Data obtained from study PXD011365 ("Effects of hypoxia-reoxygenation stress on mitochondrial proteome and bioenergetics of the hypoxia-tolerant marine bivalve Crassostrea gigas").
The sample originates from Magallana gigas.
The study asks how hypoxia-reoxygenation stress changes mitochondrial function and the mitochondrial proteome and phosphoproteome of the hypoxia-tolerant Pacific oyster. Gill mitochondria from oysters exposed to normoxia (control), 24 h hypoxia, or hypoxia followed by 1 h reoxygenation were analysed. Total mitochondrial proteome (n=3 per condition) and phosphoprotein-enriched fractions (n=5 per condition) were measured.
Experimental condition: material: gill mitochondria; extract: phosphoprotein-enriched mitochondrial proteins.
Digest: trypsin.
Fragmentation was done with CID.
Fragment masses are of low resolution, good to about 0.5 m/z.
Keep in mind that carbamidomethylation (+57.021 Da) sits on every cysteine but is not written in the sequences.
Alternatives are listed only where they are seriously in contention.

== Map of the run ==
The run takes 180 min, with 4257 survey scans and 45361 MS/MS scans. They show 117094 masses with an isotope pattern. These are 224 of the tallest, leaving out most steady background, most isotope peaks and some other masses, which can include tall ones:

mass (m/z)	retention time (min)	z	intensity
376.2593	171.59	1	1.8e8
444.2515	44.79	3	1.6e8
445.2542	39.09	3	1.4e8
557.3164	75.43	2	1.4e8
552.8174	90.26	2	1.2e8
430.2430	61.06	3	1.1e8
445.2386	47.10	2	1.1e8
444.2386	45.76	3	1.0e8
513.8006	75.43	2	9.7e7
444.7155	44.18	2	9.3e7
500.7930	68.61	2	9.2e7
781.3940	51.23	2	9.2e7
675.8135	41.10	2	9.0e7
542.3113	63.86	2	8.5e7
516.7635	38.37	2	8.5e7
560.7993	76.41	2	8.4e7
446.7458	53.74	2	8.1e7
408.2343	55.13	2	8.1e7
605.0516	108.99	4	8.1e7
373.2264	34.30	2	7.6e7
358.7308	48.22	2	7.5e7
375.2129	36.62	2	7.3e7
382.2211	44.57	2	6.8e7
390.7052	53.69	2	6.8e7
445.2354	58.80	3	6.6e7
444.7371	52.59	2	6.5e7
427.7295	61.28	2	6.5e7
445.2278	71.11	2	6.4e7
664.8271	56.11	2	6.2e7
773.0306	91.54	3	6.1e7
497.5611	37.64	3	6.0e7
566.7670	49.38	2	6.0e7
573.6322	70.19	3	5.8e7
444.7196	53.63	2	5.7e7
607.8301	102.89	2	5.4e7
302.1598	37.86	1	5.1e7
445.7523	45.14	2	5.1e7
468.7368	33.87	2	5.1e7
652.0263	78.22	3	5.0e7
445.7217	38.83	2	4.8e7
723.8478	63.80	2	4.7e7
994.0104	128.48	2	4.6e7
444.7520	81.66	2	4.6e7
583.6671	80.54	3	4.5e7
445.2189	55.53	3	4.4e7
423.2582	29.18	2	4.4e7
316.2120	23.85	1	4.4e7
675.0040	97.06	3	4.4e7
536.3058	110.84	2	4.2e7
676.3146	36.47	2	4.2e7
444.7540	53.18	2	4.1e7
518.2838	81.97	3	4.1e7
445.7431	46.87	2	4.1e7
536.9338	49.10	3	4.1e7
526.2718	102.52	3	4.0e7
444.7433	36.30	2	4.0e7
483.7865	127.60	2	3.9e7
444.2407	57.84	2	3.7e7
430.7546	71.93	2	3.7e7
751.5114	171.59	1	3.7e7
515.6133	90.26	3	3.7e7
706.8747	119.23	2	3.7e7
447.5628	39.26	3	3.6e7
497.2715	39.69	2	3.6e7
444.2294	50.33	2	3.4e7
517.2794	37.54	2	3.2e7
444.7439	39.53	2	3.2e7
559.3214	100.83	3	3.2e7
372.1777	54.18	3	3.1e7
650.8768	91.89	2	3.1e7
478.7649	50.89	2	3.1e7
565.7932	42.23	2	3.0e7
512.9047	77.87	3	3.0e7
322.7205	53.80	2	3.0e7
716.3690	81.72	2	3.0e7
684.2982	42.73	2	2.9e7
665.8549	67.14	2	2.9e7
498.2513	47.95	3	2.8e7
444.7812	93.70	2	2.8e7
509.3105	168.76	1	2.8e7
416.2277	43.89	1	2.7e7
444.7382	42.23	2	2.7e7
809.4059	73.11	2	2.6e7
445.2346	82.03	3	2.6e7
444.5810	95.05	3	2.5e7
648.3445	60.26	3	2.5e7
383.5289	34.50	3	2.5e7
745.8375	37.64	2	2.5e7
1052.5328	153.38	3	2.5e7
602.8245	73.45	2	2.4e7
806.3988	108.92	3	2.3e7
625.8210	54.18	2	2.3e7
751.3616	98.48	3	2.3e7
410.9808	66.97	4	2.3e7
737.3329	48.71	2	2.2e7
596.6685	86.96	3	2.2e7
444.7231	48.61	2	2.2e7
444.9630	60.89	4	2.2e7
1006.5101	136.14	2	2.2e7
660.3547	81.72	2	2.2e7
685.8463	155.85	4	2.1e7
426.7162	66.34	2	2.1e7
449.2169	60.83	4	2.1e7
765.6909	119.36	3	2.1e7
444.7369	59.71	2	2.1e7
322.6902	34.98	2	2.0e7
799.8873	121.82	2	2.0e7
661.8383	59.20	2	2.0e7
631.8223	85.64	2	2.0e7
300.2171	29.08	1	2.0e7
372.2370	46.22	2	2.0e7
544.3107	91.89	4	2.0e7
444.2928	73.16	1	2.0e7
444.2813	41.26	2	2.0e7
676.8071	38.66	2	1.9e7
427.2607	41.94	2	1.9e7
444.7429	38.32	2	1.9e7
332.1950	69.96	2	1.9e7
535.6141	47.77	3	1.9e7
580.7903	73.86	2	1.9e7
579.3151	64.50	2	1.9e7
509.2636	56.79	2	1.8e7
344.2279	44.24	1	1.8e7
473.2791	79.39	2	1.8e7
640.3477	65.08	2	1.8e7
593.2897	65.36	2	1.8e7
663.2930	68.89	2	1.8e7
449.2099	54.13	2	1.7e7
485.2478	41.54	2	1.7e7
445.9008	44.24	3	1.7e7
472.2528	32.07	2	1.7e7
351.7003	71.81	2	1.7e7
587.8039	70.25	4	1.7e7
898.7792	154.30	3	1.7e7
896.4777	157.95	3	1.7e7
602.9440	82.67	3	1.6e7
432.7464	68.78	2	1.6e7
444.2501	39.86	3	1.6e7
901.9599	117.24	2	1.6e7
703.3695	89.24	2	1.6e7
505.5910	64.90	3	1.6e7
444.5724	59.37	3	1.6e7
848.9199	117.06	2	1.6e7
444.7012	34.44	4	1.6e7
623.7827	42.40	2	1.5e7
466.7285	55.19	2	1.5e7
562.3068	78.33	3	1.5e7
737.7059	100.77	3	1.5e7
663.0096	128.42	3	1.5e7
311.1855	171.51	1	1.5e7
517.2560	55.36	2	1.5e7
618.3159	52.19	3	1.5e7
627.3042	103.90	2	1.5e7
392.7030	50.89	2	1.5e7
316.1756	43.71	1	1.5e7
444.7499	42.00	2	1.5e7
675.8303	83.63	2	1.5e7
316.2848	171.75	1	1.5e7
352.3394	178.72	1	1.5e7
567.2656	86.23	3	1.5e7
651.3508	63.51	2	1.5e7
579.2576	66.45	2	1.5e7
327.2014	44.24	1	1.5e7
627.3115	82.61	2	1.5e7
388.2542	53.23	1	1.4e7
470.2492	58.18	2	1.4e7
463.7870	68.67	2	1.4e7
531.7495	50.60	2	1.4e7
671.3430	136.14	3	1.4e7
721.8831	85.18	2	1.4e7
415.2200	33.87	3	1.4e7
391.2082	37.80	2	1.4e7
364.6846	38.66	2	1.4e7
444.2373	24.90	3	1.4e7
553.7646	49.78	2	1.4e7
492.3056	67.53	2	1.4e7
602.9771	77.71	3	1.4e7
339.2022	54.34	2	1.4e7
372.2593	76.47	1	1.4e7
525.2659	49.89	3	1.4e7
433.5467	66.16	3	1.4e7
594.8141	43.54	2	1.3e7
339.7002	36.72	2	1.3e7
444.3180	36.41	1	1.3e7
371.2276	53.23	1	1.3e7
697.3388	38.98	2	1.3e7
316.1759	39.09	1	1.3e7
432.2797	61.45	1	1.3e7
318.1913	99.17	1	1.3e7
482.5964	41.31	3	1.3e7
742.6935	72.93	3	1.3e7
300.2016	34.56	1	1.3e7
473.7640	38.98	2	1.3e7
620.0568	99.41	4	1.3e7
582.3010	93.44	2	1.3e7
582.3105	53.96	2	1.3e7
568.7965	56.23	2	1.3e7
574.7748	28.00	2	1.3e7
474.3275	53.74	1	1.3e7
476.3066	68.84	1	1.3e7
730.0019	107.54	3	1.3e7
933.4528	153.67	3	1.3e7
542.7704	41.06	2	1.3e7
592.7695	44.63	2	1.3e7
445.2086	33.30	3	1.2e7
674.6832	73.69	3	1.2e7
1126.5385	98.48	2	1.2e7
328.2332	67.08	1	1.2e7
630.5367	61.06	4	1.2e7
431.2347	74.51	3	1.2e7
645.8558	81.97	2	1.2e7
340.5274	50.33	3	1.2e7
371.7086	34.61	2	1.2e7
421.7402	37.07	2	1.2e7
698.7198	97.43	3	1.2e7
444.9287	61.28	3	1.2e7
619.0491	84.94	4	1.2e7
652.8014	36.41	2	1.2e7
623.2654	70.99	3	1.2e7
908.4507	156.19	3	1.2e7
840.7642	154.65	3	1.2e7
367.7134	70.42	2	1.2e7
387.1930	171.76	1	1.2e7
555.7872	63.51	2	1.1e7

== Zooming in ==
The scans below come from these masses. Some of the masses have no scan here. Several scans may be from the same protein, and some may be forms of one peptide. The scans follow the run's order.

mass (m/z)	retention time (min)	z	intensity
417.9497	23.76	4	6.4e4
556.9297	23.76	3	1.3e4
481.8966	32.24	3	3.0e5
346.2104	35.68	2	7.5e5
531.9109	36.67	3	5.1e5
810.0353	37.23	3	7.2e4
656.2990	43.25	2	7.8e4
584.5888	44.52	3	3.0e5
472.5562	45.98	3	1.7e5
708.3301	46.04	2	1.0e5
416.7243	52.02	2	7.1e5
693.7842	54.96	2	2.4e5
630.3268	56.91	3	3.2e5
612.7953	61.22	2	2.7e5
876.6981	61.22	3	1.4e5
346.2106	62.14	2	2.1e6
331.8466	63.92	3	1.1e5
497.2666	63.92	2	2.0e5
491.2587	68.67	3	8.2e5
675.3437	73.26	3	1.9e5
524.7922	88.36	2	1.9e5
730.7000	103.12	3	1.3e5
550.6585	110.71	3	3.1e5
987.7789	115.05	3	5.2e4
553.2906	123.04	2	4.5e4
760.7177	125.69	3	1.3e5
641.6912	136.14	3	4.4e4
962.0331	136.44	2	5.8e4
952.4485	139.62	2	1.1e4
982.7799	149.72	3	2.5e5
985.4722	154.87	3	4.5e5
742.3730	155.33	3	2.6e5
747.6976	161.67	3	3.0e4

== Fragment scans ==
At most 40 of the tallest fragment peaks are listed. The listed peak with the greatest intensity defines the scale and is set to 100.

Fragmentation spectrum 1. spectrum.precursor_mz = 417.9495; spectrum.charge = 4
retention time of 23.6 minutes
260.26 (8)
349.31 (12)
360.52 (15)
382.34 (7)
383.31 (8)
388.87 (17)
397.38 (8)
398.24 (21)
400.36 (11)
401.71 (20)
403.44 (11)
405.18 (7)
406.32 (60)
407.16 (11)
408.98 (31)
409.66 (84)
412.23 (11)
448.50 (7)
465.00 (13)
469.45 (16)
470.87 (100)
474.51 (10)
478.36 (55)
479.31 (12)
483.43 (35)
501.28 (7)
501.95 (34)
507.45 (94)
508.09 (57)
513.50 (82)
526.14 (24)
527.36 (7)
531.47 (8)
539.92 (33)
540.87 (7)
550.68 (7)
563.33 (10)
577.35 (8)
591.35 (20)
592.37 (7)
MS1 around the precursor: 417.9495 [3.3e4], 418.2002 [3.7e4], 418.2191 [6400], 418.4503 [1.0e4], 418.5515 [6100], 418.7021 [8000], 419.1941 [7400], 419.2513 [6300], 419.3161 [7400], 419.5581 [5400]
Interpretation: MQTTHDNHLIESSR [0.99]
Fragment ions: y12+++ (470.87) | y13+++ (513.50) | y4 (478.36) | b8++ (483.43) | b9++ (539.92) | y5 (591.35) | y3 (349.31) | y4 13C (479.31) | b2 (260.26) | y5 13C (592.37)

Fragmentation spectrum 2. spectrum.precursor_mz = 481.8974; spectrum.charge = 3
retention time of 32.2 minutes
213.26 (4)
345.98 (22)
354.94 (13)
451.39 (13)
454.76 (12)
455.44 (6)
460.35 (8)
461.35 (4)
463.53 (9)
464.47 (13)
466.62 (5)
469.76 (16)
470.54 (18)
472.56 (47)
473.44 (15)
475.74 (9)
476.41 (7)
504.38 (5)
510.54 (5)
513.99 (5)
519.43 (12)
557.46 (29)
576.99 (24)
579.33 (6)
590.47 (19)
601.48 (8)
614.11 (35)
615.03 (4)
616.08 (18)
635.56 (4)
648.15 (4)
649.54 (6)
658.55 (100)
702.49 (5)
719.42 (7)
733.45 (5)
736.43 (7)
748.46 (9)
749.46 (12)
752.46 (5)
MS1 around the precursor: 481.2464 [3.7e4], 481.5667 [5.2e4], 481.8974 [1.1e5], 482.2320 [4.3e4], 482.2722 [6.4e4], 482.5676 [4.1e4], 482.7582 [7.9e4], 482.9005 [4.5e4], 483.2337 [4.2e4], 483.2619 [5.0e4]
Interpretation: KYDEAEEKFER [0.99]
Fragment ions: y10++ (658.55) | y9++ (576.99) | y3 (451.39) | y5++ (354.94) | y7++ (454.76) | y8++ (519.43) | b6 (736.43) | y4 (579.33) | b10++ (635.56)

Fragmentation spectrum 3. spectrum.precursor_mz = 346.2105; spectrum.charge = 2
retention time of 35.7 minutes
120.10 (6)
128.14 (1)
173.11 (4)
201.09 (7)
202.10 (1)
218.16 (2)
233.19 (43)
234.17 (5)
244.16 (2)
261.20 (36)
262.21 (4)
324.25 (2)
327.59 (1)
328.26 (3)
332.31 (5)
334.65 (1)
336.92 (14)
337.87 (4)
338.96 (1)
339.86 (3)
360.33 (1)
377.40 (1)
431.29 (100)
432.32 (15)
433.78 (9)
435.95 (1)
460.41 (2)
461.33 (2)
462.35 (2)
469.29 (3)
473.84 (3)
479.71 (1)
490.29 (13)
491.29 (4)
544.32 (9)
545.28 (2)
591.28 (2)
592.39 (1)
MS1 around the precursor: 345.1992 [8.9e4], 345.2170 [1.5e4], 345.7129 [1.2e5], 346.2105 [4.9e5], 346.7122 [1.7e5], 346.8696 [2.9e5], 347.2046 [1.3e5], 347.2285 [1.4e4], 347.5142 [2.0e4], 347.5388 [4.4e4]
Interpretation: unknown

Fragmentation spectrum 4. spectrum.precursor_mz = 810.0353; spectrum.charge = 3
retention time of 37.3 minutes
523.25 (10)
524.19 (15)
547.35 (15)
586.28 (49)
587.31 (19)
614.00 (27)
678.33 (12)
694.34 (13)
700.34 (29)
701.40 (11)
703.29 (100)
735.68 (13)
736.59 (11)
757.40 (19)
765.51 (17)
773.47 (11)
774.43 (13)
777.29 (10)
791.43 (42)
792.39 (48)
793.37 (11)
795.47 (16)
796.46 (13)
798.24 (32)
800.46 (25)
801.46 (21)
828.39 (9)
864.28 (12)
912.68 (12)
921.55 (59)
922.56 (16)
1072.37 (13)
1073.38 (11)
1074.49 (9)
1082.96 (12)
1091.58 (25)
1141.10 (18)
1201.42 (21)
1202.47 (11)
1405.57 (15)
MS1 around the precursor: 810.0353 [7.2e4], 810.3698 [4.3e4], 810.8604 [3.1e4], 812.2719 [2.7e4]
Interpretation: VDEKNPSNENVEDEQNPNEVK picked at isotope +1 [0.90]
Fragment ions: y16++ or b16++ (921.55) | y5 or b5 (586.28) | b14-H2O++ (791.43) | y6 (700.34) | b11++ (614.00) | b14++ (800.46) | b19++ (1091.58) | y10 (1201.42) | b20++ (1141.10) | b13++ (735.68) | y9 (1072.37) | b12++ (678.33) | y10 13C (1202.47) | y9 13C (1073.38) | y6 13C (701.40) | y7 (828.39)

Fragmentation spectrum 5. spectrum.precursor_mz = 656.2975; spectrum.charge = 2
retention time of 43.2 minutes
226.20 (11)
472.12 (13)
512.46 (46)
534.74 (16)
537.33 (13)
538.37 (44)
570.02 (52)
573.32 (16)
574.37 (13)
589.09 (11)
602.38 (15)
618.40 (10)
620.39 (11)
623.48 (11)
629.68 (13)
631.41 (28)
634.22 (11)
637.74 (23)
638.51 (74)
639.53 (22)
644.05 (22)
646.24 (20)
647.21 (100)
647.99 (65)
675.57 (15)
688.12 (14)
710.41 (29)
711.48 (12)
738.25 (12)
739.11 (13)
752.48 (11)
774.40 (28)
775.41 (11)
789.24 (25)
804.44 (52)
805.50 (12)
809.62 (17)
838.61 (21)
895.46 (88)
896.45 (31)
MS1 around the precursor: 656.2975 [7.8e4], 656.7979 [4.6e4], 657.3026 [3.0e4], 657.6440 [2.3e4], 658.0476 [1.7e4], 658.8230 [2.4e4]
Interpretation: (+42.01)-MDKGQGDYVEK [0.99]
Fragment ions: precursor-H2O++ (647.21) | y8 (895.46) | y10++ (570.02) | y9++ (512.46) | y4 (538.37) | y8 13C (896.45) | y6 (710.41) | a6 (631.41) | b7 (774.40) | y7 (838.61) | b5 (602.38) | y6 13C (711.48) | b7 13C (775.41)

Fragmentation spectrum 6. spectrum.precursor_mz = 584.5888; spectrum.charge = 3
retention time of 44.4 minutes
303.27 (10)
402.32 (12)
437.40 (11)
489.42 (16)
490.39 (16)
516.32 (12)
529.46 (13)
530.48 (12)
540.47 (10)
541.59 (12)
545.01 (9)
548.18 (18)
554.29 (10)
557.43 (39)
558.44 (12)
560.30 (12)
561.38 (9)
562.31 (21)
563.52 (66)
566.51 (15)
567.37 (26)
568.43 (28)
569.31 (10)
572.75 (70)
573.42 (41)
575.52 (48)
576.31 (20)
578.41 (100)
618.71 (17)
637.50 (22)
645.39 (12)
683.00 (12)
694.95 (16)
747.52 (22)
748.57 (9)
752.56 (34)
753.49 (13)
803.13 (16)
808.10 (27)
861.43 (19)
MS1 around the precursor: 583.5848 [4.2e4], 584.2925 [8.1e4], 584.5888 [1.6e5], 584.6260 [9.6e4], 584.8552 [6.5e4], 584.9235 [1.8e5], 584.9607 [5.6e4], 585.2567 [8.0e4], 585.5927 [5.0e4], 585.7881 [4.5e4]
Interpretation: M(+15.99)TDDGHFASEEIQQK [0.99]
Fragment ions: y13++ (752.56) | y11++ (637.50) | y7 (861.43) | b11++ (618.71) | y14++ or b14++ (803.13) | y12++ (694.95) | y4 (516.32) | y5 (645.39) | b8-H2O++ (437.40) | b10++ (554.29) | y9++ (540.47)

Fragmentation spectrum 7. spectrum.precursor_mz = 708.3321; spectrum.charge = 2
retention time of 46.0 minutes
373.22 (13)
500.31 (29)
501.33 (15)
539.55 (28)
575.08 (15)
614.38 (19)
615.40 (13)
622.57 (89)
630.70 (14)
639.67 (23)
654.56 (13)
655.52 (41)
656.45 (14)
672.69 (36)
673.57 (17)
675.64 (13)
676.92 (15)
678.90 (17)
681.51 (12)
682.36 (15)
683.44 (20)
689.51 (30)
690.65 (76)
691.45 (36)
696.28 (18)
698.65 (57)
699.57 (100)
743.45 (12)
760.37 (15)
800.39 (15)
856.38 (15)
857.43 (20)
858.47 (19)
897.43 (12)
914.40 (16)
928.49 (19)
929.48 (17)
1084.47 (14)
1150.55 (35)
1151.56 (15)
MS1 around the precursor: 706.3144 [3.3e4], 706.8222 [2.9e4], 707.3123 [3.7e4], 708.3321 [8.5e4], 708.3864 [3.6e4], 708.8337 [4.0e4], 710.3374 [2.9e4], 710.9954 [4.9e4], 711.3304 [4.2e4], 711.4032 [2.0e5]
Interpretation: HQNFEAELDANK [0.99]
Fragment ions: precursor-H2O++ (699.57) | y10 (1150.55) | y6 (689.51) | y10 13C (1151.56) | y7 (760.37) | b7 (856.38) | b9 (1084.47) | y7-NH3 (743.45)

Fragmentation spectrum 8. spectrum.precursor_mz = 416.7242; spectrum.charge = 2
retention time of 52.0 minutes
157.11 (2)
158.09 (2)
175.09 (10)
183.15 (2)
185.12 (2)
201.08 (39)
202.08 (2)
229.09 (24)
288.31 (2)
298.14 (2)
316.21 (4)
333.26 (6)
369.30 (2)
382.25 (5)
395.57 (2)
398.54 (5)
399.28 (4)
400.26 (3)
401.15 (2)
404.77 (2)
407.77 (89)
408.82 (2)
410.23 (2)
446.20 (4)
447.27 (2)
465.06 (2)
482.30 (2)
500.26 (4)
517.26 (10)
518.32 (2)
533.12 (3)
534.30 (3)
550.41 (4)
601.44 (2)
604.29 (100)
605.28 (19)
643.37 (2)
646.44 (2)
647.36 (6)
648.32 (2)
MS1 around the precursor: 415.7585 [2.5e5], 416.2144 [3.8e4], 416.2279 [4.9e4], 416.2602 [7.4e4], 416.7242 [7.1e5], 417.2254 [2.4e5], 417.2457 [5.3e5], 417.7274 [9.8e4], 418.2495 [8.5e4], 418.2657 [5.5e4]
Interpretation: DLSALGEK [0.95]
Fragment ions: y6 (604.29) | precursor-H2O++ (407.77) | a2 (201.08) | b2 (229.09) | y6 13C (605.28) | y5 (517.26) | y3 (333.26) | y4 (446.20) | b4-H2O (369.30) | b5-H2O (482.30) | b3-H2O (298.14) | y5 13C (518.32)

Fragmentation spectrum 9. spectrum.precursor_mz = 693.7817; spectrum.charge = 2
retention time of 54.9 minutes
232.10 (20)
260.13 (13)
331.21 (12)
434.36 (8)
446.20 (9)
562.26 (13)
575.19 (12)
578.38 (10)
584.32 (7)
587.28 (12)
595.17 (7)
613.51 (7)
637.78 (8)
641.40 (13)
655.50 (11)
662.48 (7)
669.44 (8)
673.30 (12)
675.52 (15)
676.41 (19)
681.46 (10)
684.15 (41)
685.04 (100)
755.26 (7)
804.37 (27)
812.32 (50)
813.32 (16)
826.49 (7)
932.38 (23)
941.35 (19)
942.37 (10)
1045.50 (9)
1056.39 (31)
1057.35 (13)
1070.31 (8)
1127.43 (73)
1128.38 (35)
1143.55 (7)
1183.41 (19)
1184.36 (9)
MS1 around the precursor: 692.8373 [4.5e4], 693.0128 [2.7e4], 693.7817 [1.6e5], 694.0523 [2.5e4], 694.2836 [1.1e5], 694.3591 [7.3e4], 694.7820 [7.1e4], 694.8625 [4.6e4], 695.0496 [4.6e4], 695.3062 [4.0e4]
Interpretation: CVADEGCDYIGK [0.90]
Fragment ions: precursor-H2O++ (685.04) | y10 (1127.43) | y7 (812.32) | y10 13C (1128.38) | y9 (1056.39) | a2 (232.10) | b10 (1183.41) | y8 (941.35) | y7 13C (813.32) | b2 (260.13) | y9 13C (1057.35) | b3 (331.21) | b5 (575.19) | y8 13C (942.37) | b4 (446.20) | b10 13C (1184.36) | b9 (1070.31) | y6 (755.26) | y5 (595.17)

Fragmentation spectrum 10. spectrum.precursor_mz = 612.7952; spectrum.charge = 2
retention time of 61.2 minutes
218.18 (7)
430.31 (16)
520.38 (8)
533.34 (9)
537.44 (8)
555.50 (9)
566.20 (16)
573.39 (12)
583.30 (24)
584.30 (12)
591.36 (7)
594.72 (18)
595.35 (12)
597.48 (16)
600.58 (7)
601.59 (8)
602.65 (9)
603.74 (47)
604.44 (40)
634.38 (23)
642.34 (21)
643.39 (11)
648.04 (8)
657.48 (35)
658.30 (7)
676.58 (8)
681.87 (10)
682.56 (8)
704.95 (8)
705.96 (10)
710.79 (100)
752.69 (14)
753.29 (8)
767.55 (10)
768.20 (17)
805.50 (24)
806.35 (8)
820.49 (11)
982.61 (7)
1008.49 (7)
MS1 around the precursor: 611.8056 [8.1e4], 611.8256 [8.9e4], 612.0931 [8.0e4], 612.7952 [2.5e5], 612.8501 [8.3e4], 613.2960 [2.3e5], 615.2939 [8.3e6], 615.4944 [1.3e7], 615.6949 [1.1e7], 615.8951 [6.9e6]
Interpretation: TDSTWTSASLR [0.90]
Fragment ions: precursor-H2O++ (603.74) | y6 (634.38) | b5-H2O (573.39) | y7 (820.49) | y5 (533.34) | b5 (591.36) | y9 (1008.49)

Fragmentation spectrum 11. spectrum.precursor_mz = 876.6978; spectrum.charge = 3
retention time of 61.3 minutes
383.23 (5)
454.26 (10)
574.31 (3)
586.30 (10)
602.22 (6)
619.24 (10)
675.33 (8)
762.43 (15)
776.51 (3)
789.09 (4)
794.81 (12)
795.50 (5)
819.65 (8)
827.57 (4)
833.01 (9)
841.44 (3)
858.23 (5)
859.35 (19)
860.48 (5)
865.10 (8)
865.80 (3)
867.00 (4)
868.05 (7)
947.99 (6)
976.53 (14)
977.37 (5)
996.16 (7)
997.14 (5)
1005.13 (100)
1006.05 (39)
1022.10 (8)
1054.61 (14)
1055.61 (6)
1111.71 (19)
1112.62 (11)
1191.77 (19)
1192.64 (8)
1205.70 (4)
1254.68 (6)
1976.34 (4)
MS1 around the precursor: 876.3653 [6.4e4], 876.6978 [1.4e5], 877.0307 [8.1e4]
Interpretation: MNCNVGGEQSNNHYYCIPNAER picked at isotope +1 [0.80]; MNCNVGGEQSN(+0.98)NHYYCIPNAER [0.05]
Fragment ions (first sequence): y17++ (1005.13) | y20++ (1191.77) | y7 (859.35) | y19++ (1111.71) | y16++ (976.53) | y18++ (1054.61) | b5 (619.24) | y5 (586.30) | y21+++ (833.01) | y13++ (819.65) | y17-H2O++ (996.16) | b5-NH3 (602.22) | y15++ (947.99) | y7 13C (860.48) | y7-H2O (841.44)

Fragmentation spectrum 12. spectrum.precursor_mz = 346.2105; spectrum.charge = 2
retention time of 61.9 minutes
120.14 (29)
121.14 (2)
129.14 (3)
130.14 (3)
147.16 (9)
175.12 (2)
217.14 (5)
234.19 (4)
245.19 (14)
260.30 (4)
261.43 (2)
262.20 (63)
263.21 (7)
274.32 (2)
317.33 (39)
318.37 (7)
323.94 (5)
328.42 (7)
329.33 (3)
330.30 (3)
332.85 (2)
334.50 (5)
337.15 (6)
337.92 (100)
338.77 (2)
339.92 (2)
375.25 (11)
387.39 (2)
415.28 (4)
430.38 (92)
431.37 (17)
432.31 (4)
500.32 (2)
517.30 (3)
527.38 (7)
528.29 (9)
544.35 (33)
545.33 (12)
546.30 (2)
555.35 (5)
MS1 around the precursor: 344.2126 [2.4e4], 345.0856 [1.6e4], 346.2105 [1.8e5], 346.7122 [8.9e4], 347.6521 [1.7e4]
Interpretation: FILGGGK [0.70]; LGFGGLK [0.05]
Fragment ions (first sequence): y6 (544.35) | y5 or b4 (431.37) | y1 (147.16) | y1-H2O (129.14)

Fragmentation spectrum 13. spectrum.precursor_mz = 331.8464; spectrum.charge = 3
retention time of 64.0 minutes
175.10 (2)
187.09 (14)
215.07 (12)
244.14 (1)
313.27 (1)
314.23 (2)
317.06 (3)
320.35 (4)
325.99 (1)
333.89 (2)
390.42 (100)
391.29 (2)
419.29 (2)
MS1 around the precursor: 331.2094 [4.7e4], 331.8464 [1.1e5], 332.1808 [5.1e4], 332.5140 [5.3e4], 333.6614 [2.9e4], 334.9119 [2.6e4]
Interpretation: DVIDEFKK [0.90]
Fragment ions: y6++ (390.42) | a2 (187.09) | b2 (215.07)

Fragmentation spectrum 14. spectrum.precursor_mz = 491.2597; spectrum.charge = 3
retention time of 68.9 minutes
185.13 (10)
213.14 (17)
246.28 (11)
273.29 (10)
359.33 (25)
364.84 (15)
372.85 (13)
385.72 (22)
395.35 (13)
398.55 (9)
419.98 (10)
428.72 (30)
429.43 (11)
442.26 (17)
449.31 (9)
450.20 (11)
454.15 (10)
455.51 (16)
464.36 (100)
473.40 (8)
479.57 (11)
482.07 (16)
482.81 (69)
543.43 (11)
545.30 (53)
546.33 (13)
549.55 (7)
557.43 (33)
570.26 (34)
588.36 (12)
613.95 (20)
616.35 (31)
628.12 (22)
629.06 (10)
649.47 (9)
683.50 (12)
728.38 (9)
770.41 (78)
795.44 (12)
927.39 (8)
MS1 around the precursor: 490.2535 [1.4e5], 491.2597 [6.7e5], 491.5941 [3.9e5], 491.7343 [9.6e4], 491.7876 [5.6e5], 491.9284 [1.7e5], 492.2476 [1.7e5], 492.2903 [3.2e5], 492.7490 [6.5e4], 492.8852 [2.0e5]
Interpretation: AREELEQAWIAR [0.99]
Fragment ions: b8++ (464.36) | y4 (545.30) | b9++ (557.43) | y5 (616.35) | b7++ (428.72) | y3 (359.33) | b10++ or y10-H2O++ (613.95) | b6++ (364.84) | y6++ (372.85) | y4 13C (546.33) | y2 (246.28) | b7-H2O++ (419.98) | y4++ (273.29) | b11++ (649.47) | b6 (728.38) | b8 (927.39) | y9-H2O++ (549.55)

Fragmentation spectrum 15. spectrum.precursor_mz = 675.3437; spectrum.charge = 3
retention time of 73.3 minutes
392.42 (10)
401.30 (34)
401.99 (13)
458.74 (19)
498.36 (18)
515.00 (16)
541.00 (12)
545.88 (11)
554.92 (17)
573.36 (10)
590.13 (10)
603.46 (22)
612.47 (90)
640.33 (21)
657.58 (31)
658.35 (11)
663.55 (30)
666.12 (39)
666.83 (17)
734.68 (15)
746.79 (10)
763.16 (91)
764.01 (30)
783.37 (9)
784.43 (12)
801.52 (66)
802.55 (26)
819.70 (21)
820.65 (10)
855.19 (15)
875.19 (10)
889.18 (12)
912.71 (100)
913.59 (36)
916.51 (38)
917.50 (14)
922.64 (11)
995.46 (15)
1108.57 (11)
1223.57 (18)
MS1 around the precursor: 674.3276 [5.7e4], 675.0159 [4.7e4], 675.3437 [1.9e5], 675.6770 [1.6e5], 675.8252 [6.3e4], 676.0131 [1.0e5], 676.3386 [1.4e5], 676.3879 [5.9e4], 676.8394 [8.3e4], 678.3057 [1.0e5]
Interpretation: LKTASDESYLDPTNLQTK [0.90]
Fragment ions: b11++ (612.47) | y7 (801.52) | y8 (916.51) | y7++ (401.30) | y7 13C (802.55) | y5 or b11-H2O++ (603.46) | y11++ (640.33) | y8++ (458.74) | b9++ (498.36) | b11 (1223.57) | b10++ (554.92) | b9 (995.46) | y8 13C (917.50) | y7-NH3 (784.43) | b16++ (889.18) | b10 (1108.57) | b10-H2O++ (545.88) | y7-H2O (783.37)

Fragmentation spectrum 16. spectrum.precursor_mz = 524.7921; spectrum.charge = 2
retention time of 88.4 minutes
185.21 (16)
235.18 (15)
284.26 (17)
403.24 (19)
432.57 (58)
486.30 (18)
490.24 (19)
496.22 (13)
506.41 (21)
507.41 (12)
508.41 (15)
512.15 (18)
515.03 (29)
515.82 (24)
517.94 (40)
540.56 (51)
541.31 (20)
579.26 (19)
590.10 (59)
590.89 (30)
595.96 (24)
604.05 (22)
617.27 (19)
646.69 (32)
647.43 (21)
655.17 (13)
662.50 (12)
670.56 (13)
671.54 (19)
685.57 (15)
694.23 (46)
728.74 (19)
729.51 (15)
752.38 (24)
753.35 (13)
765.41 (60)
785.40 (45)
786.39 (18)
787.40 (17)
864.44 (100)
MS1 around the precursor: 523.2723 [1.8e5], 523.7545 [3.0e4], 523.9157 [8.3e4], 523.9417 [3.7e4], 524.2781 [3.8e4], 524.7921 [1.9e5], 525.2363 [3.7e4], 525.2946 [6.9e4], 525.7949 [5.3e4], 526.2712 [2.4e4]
Interpretation: AIVADFGLSR [0.99]
Fragment ions: y8 (864.44) | y7 (765.41) | y8++ (432.57) | y6 (694.23) | y5 (579.26) | b6 (617.27) | b3 (284.26) | b2 (185.21)

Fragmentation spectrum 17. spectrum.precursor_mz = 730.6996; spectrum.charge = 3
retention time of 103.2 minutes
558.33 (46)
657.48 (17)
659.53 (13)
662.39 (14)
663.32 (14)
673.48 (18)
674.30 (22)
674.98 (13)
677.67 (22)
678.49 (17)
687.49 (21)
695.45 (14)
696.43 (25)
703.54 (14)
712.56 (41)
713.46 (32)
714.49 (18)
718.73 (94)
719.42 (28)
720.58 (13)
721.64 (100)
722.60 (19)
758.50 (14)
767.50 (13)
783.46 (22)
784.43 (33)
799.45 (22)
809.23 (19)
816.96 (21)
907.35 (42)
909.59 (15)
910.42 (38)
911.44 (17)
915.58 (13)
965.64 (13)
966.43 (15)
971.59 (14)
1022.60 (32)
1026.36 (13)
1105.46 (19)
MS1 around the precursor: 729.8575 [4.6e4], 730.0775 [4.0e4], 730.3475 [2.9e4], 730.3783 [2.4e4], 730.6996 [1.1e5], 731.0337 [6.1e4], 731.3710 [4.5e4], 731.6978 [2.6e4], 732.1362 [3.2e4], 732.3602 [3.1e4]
Interpretation: QHLLSGGDYGDTM(+15.99)AAVQGLLK [0.90]
Fragment ions: y5 (558.33) | b20++ (1022.60) | b13++ (696.43) | y8 (799.45) | b16++ (816.96) | y6 (657.48) | b19++ (966.43) | b18++ (909.59) | b9 (971.59) | b15-H2O++ (758.50) | b15++ (767.50)

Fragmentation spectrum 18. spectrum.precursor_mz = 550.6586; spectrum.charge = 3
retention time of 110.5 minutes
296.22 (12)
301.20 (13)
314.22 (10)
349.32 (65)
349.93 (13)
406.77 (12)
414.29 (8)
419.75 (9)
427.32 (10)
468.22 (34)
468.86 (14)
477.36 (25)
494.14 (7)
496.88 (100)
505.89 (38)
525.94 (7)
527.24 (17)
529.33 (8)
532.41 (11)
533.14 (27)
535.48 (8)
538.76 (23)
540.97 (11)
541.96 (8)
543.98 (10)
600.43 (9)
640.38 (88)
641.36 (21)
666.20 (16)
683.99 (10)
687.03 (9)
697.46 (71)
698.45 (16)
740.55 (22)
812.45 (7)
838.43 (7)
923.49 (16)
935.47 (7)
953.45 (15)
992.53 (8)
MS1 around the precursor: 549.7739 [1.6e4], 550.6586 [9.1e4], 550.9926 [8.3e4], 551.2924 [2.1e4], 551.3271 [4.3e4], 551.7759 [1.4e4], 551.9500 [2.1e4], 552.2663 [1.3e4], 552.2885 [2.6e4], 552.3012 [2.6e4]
Interpretation: YHLIIPTDPGLAVLK [0.99]
Fragment ions: b5 (640.38) | y7 (697.46) | y7++ (349.32) | y10++ (505.89) | b8-H2O++ (468.22) | b8++ (477.36) | b5 13C (641.36) | b4 (527.24) | y7 13C (698.45) | b8 (953.45) | b2 (301.20) | y8++ (406.77) | y6 (600.43) | b13-H2O++ (687.03) | b7++ (419.75) | b3 (414.29) | b8-H2O (935.47) | b9++ (525.94) | y8 (812.45) | b7 (838.43)

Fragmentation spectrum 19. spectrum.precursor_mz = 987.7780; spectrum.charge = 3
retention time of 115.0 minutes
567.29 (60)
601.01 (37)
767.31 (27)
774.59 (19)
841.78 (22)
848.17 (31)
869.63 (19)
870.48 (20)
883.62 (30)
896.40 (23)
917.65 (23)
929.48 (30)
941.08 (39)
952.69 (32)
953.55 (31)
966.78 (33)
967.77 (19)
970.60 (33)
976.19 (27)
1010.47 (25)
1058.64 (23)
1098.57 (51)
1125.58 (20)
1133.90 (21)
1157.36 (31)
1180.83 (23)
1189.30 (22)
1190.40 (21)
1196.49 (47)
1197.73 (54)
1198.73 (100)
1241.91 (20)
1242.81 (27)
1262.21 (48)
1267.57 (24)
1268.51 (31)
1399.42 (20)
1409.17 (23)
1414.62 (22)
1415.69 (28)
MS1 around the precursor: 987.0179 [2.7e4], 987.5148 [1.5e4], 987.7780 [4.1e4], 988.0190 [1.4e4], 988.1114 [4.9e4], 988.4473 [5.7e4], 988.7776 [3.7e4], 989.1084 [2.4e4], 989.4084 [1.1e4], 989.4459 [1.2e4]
Interpretation: KQDLEDSLQAQQYFADANEAESWM(+15.99)K [0.99]
Fragment ions: y4 (567.29) | y10 (1196.49) | b16++ (941.08) | y16++ (952.69) | b14++ (848.17) | b8 (929.48) | b15++ (883.62) | y6 (767.31) | y8 (1010.47) | y11 (1267.57) | y15++ (917.65) | y7 (896.40) | b21-H2O++ (1189.30) | y12 (1414.62) | b20++ (1133.90) | b22++ (1241.91) | b13++ (774.59)

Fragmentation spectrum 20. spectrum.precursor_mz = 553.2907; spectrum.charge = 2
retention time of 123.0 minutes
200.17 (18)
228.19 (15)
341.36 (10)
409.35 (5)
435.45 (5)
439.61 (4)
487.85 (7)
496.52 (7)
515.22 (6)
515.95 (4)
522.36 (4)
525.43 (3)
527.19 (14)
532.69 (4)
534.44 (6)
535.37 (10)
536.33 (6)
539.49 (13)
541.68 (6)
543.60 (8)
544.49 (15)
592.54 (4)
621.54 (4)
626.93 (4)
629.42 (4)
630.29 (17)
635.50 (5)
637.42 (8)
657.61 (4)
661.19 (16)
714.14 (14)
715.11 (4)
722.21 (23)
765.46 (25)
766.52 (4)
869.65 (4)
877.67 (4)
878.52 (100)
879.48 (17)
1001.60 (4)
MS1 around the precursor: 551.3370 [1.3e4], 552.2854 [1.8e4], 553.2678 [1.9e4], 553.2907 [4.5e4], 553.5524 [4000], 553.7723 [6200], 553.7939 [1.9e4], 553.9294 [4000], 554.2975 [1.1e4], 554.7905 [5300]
Interpretation: NILQDIMMK [0.99]
Fragment ions: y7 (878.52) | y6 (765.46) | a2 (200.17) | y7 13C (879.48) | precursor-H2O++ (544.49) | b2 (228.19) | b3 (341.36) | y5 (637.42) | y8++ (496.52) | y3 (409.35) | y6 13C (766.52) | y4 (522.36)

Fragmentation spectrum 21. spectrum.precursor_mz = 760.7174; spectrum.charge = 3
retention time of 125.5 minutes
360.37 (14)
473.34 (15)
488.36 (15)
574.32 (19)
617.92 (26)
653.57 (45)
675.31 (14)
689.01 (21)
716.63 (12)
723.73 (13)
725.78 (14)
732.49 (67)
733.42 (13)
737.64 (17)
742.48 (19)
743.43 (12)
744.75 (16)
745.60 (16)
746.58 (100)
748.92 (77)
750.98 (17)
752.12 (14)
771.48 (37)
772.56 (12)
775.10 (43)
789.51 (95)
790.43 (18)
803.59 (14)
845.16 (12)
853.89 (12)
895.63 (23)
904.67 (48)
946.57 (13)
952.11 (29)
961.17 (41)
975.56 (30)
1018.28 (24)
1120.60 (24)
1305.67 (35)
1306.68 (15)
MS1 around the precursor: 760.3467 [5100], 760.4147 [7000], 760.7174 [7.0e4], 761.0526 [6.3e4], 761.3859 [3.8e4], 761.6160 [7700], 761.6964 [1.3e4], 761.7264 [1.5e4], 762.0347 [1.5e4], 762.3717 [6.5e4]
Interpretation: DGGLEVLHEAVGGAWGGTTINAR [0.90]
Fragment ions: b15++ (746.58) | y8 (789.51) | y7 (732.49) | b19++ (904.67) | b14++ (653.57) | b16++ (775.10) | b20++ (961.17) | y8-H2O (771.48) | b14 (1305.67) | y9 (975.56) | b20-H2O++ (952.11) | b13++ (617.92) | b11 (1120.60) | b21++ (1018.28) | b19-H2O++ (895.63) | y5 (574.32) | y8 13C (790.43) | b15-H2O++ (737.64) | b14 13C (1306.68) | y4 (473.34) | y9++ (488.36) | b17++ (803.59) | y3 (360.37) | y6 (675.31) | y7 13C (733.42) | y8-H2O 13C (772.56) | b18++ (853.89) | b18-H2O++ (845.16)

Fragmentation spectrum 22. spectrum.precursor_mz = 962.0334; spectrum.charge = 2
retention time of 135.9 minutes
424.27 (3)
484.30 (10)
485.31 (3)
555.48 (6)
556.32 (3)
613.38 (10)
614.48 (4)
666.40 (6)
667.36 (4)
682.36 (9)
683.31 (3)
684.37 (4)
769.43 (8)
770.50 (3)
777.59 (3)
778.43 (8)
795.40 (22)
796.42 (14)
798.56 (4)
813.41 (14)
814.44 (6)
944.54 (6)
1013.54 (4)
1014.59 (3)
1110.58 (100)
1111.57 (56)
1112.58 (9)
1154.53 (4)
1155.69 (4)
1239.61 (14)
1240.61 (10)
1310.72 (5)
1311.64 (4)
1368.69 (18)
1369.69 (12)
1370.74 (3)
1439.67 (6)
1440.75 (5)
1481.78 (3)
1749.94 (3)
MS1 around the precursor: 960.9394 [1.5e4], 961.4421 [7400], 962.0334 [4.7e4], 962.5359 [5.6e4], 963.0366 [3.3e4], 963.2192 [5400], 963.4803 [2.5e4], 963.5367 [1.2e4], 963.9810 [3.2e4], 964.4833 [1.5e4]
Interpretation: LTINIEEPPFGVEPLVR [0.99]
Fragment ions: y10 (1110.58) | y10 13C (1111.57) | b7-H2O (795.40) | y12 (1368.69) | b7 (813.41) | y11 (1239.61) | y12 13C (1369.69) | y11 13C (1240.61) | y5 (613.38) | y4 (484.30) | y7 (769.43) | b5 (555.48) | b13 (1439.67) | b7 13C (814.44) | b6-H2O (666.40) | b12 (1310.72) | b13 13C (1440.75) | y5 13C (614.48) | b12 13C (1311.64) | y9 (1013.54) | b6 (684.37) | b10 (1154.53) | y14++ (798.56) | b4-H2O (424.27) | y7 13C (770.50) | y9 13C (1014.59) | b5 13C (556.32) | y4 13C (485.31) | y13 (1481.78)

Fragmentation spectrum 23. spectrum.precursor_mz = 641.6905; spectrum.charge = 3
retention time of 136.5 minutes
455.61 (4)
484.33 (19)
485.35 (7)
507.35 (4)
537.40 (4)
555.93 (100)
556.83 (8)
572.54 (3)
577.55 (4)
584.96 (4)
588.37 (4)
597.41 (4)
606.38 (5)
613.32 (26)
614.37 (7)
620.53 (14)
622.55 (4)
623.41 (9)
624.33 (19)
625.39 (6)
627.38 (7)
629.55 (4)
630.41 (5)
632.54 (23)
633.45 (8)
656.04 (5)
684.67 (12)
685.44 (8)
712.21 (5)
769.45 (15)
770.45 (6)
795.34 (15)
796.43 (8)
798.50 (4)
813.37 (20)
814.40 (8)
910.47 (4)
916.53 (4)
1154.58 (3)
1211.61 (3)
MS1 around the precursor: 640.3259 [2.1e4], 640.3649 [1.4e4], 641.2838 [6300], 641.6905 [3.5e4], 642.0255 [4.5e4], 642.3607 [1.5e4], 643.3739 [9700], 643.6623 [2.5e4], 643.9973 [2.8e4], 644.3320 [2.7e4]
The same neutral mass as scan 22, at another charge. Recurring here: scan 22's b7, b10, y4, y5, y7 and y14++.
Interpretation: LTINIEEPPFGVEPLVR [0.99]
Fragment ions: y10++ (555.93) | y5 (613.32) | b7 (813.37) | y4 (484.33) | b7-H2O (795.34) | y7 (769.45) | y11++ (620.53) | y12++ (684.67) | b7 13C (814.40) | y5 13C (614.37) | y4 13C (485.35) | y7 13C (770.45) | b11++ (606.38) | b12++ (656.04) | y8 (916.53) | y9++ (507.35) | b8 (910.47) | y14++ (798.50) | b11-H2O++ (597.41) | b5-H2O (537.40) | b10 (1154.58) | b11 (1211.61)

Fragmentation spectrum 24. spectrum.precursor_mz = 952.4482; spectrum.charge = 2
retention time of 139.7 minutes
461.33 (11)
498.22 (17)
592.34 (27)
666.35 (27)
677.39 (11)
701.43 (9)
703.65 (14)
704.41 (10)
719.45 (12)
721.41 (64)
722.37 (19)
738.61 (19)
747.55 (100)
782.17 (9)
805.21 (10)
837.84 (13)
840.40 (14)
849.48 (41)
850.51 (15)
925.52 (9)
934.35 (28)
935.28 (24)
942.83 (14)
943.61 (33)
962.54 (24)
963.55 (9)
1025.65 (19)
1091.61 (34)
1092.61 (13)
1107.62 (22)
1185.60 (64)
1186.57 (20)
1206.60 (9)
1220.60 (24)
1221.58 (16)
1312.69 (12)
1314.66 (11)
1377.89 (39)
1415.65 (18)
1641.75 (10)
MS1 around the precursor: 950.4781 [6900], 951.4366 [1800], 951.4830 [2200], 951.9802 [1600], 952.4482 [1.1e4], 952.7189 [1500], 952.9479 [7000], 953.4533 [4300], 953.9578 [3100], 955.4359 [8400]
Interpretation: (-17.03)-QLADSWEELKEMTANR [0.99]
Fragment ions: y12++ (747.55) | y6 (721.41) | y7 (849.48) | y9 (1091.61) | precursor-H2O++ (943.61) | y5 (592.34) | b6-H2O (666.35) | y10 (1220.60) | y8 (962.54) | y12-H2O++ (738.61) | y6 13C (722.37) | b5 (498.22) | y10 13C (1221.58) | y7 13C (850.51) | y14++ (840.40) | y9 13C (1092.61) | b11 (1312.69) | y4 (461.33) | y13++ (805.21) | y8 13C (963.55)

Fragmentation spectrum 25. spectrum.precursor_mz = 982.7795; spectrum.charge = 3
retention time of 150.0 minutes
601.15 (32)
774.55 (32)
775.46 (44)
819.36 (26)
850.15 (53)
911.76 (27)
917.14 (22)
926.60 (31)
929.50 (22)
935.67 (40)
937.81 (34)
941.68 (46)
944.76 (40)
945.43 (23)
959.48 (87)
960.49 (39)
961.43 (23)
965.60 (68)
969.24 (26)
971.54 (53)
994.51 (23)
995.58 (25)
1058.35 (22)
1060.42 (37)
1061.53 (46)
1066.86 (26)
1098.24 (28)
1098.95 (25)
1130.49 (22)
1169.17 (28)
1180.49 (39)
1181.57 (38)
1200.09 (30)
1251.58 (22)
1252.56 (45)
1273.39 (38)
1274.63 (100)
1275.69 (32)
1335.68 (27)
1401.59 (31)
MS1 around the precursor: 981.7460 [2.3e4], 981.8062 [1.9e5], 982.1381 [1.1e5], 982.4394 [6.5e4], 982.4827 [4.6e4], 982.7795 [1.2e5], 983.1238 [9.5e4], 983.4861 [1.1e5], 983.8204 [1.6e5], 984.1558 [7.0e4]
Interpretation: KQDLEDSLQAQQYFADANEAESWMK picked at isotope +1 [0.70]; KQDLEDSLQAQQYFADAN(+0.98)EAESWMK [0.05]
Fragment ions (first sequence): y16++ (944.76) | y10 (1180.49) | b13++ (774.55) | b19++ (1098.24) | y8 (994.51) | y11 (1251.58) | b8 (929.50)

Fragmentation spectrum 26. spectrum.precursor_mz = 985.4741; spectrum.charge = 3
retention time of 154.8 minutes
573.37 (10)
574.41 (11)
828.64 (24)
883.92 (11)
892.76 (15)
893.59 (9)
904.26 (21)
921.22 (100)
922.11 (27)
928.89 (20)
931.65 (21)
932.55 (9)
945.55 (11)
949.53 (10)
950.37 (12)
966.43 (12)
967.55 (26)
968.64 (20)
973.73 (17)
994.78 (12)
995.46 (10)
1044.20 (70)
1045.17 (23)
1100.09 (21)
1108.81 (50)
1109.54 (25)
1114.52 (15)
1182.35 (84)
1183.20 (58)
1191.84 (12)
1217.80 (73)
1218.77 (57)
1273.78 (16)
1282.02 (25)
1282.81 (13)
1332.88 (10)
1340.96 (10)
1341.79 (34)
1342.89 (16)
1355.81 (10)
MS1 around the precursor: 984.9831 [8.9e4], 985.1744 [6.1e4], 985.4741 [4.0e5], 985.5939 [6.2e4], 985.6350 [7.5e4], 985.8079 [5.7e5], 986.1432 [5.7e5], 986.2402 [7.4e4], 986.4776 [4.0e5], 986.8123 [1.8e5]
Interpretation: SGTFQAFEVFGQNLLQNEHYASPDVR [0.90]
Fragment ions: y16++ (921.22) | y20++ (1182.35) | y21++ (1217.80) | y18++ (1044.20) | y19++ (1108.81) | b9 (967.55) | y22++ (1282.02) | y14++ (828.64) | b9 13C (968.64) | y15++ (892.76) | b10 (1114.52) | b9-NH3 (950.37) | b21++ (1191.84) | y17++ (994.78) | b9-H2O (949.53) | y5 (573.37)

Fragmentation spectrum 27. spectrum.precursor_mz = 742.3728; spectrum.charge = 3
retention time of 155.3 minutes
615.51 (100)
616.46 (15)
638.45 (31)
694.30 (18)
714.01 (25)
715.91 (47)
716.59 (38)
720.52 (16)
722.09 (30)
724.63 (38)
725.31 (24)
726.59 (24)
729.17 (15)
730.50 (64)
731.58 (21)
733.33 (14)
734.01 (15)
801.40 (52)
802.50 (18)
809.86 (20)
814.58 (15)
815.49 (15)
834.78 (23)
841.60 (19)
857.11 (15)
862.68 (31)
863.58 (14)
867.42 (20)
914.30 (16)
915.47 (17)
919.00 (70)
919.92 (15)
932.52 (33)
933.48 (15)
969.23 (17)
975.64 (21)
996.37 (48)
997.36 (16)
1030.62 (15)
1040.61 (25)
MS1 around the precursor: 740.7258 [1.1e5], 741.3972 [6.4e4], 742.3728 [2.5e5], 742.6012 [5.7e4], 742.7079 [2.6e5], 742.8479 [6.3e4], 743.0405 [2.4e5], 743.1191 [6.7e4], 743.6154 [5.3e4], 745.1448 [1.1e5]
Interpretation: TTLYQEMEPSLMADILLEK [0.90]
Fragment ions: y5 or y11++ (615.51) | b16++ (919.00) | y6 (730.50) | y7 (801.40) | b8 (996.37) | y8 (932.52) | b11-H2O++ (638.45) | b15++ (862.68) | y6 13C (731.58) | b17++ (975.64) | b7 (867.42) | y14++ (809.86) | y7 13C (802.50) | y8-NH3 (915.47) | b8 13C (997.36) | y8 13C (933.48)

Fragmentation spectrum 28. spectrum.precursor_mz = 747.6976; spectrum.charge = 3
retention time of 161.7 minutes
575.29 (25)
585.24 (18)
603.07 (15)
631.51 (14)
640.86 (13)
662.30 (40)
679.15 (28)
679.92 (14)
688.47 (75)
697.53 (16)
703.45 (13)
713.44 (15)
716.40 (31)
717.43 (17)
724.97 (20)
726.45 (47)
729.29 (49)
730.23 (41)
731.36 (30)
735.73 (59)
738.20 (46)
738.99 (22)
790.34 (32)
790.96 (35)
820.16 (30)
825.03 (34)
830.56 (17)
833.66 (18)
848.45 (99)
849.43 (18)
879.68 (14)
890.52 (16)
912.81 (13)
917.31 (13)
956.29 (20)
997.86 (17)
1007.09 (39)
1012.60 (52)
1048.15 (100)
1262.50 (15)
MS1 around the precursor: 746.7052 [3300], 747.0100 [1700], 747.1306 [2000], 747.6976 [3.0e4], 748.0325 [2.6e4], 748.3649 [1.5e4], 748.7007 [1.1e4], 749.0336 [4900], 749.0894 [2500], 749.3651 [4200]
Interpretation: DLTSWINSMMTLVSSDELAK [0.99]
Fragment ions: b19++ (1048.15) | y8 (848.45) | b12-H2O++ (688.47) | b18++ (1012.60) | y6 (662.30) | y18++ (1007.09) | b15-H2O++ (825.03) | b14++ (790.34) | b6 (716.40) | y15++ (820.16) | y5 (575.29) | b17++ or y17++ (956.29) | b5-H2O (585.24) | y8 13C (849.43) | b6 13C (717.43) | b12++ or y13-H2O++ (697.53) | b11-H2O (1262.50) | b11++ (640.86) | b8 (917.31) | y16++ (912.81)

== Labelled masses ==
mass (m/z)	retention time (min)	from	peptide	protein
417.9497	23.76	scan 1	MQTTHDNHLIESSR	Ribosome-binding protein 1 (K1PHS4)
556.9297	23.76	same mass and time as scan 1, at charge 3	MQTTHDNHLIESSR	Ribosome-binding protein 1 (K1PHS4)
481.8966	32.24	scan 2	KYDEAEEKFER	CARD domain-containing protein (A0A8W8LDB1)
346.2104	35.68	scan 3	not assigned	-
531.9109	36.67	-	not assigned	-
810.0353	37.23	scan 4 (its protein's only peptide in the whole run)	VDEKNPSNENVEDEQNPNEVK picked at isotope +1	Uncharacterized protein (A0A8W8KUJ4) (rests on one peptide)
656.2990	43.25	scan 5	(+42.01)-MDKGQGDYVEK	CARD domain-containing protein (A0A8W8LDB1)
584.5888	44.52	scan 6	M(+15.99)TDDGHFASEEIQQK	Spectrin alpha chain (K1R401)
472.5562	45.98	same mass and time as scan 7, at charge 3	HQNFEAELDANK	Spectrin alpha chain (K1R401)
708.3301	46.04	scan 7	HQNFEAELDANK	Spectrin alpha chain (K1R401)
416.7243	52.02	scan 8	DLSALGEK	Spectrin alpha chain (K1R401)
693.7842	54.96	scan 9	CVADEGCDYIGK	CARD domain-containing protein (A0A8W8LDB1)
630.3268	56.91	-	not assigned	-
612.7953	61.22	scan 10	TDSTWTSASLR	a variant or close relative of Uncharacterized protein (A0A8W8IM52)
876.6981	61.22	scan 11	MNCNVGGEQSNNHYYCIPNAER picked at isotope +1 (uncertain)	Uncharacterized protein (A0A8W8IM52)
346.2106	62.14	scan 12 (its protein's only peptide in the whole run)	FILGGGK (uncertain)	Uncharacterized protein (A0A8W8P4Q4), if the peptide is right (rests on one peptide)
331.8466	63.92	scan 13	DVIDEFKK	CARD domain-containing protein (A0A8W8LDB1)
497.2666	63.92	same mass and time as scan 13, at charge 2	DVIDEFKK	CARD domain-containing protein (A0A8W8LDB1)
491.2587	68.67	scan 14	AREELEQAWIAR	Spectrin alpha chain (K1R401)
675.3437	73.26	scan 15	LKTASDESYLDPTNLQTK	Spectrin alpha chain (K1R401)
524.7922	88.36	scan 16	AIVADFGLSR	Hepatocyte growth factor receptor (A0A8W8LRF4)
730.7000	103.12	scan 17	QHLLSGGDYGDTM(+15.99)AAVQGLLK	Spectrin alpha chain (K1R401)
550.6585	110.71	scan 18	YHLIIPTDPGLAVLK	CARD domain-containing protein (A0A8W8LDB1)
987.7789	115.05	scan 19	KQDLEDSLQAQQYFADANEAESWM(+15.99)K	Spectrin alpha chain (K1R401)
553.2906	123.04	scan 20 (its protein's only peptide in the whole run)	NILQDIMMK	Uncharacterized protein (A0A8W8KUJ4) (rests on one peptide)
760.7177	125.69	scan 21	DGGLEVLHEAVGGAWGGTTINAR	CARD domain-containing protein (A0A8W8LDB1)
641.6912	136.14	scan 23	LTINIEEPPFGVEPLVR	CARD domain-containing protein (A0A8W8LDB1)
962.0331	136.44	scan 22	LTINIEEPPFGVEPLVR	CARD domain-containing protein (A0A8W8LDB1)
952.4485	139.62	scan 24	(-17.03)-QLADSWEELKEMTANR	Spectrin alpha chain (K1R401)
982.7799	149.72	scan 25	KQDLEDSLQAQQYFADANEAESWMK picked at isotope +1 (uncertain)	Spectrin alpha chain (K1R401), if the peptide is right
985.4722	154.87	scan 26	SGTFQAFEVFGQNLLQNEHYASPDVR	Spectrin alpha chain (K1R401)
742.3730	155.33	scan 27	TTLYQEMEPSLMADILLEK	a variant or close relative of CARD domain-containing protein (A0A8W8LDB1)
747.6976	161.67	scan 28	DLTSWINSMMTLVSSDELAK	Spectrin alpha chain (K1R401)

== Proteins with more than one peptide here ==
- Scans 2, 5, 9, 13, 18, 21, 22, 23 and 27: 8 peptides of CARD domain-containing protein (A0A8W8LDB1, Magallana gigas) or of its close relatives.
- Scans 4 and 20: 2 peptides of Uncharacterized protein (A0A8W8KUJ4, Magallana gigas). These scans cover residues 885-905 and 915-923 of its 1211 residues.
- Scans 6, 7, 8, 14, 15, 17, 19, 24, 26 and 28: 10 peptides of Spectrin alpha chain (CGI_10025721, K1R401, Magallana gigas). These scans cover residues 606-623, 627-638, 863-877, 896-920, 1238-1245, 1307-1326, 1403-1428, 1437-1448, 1856-1871 and 1899-1919 of its 2475 residues. Scan 25 may belong here too.
- Scans 10 and 11: 2 peptides of Uncharacterized protein (A0A8W8IM52, Magallana gigas) or of its close relatives.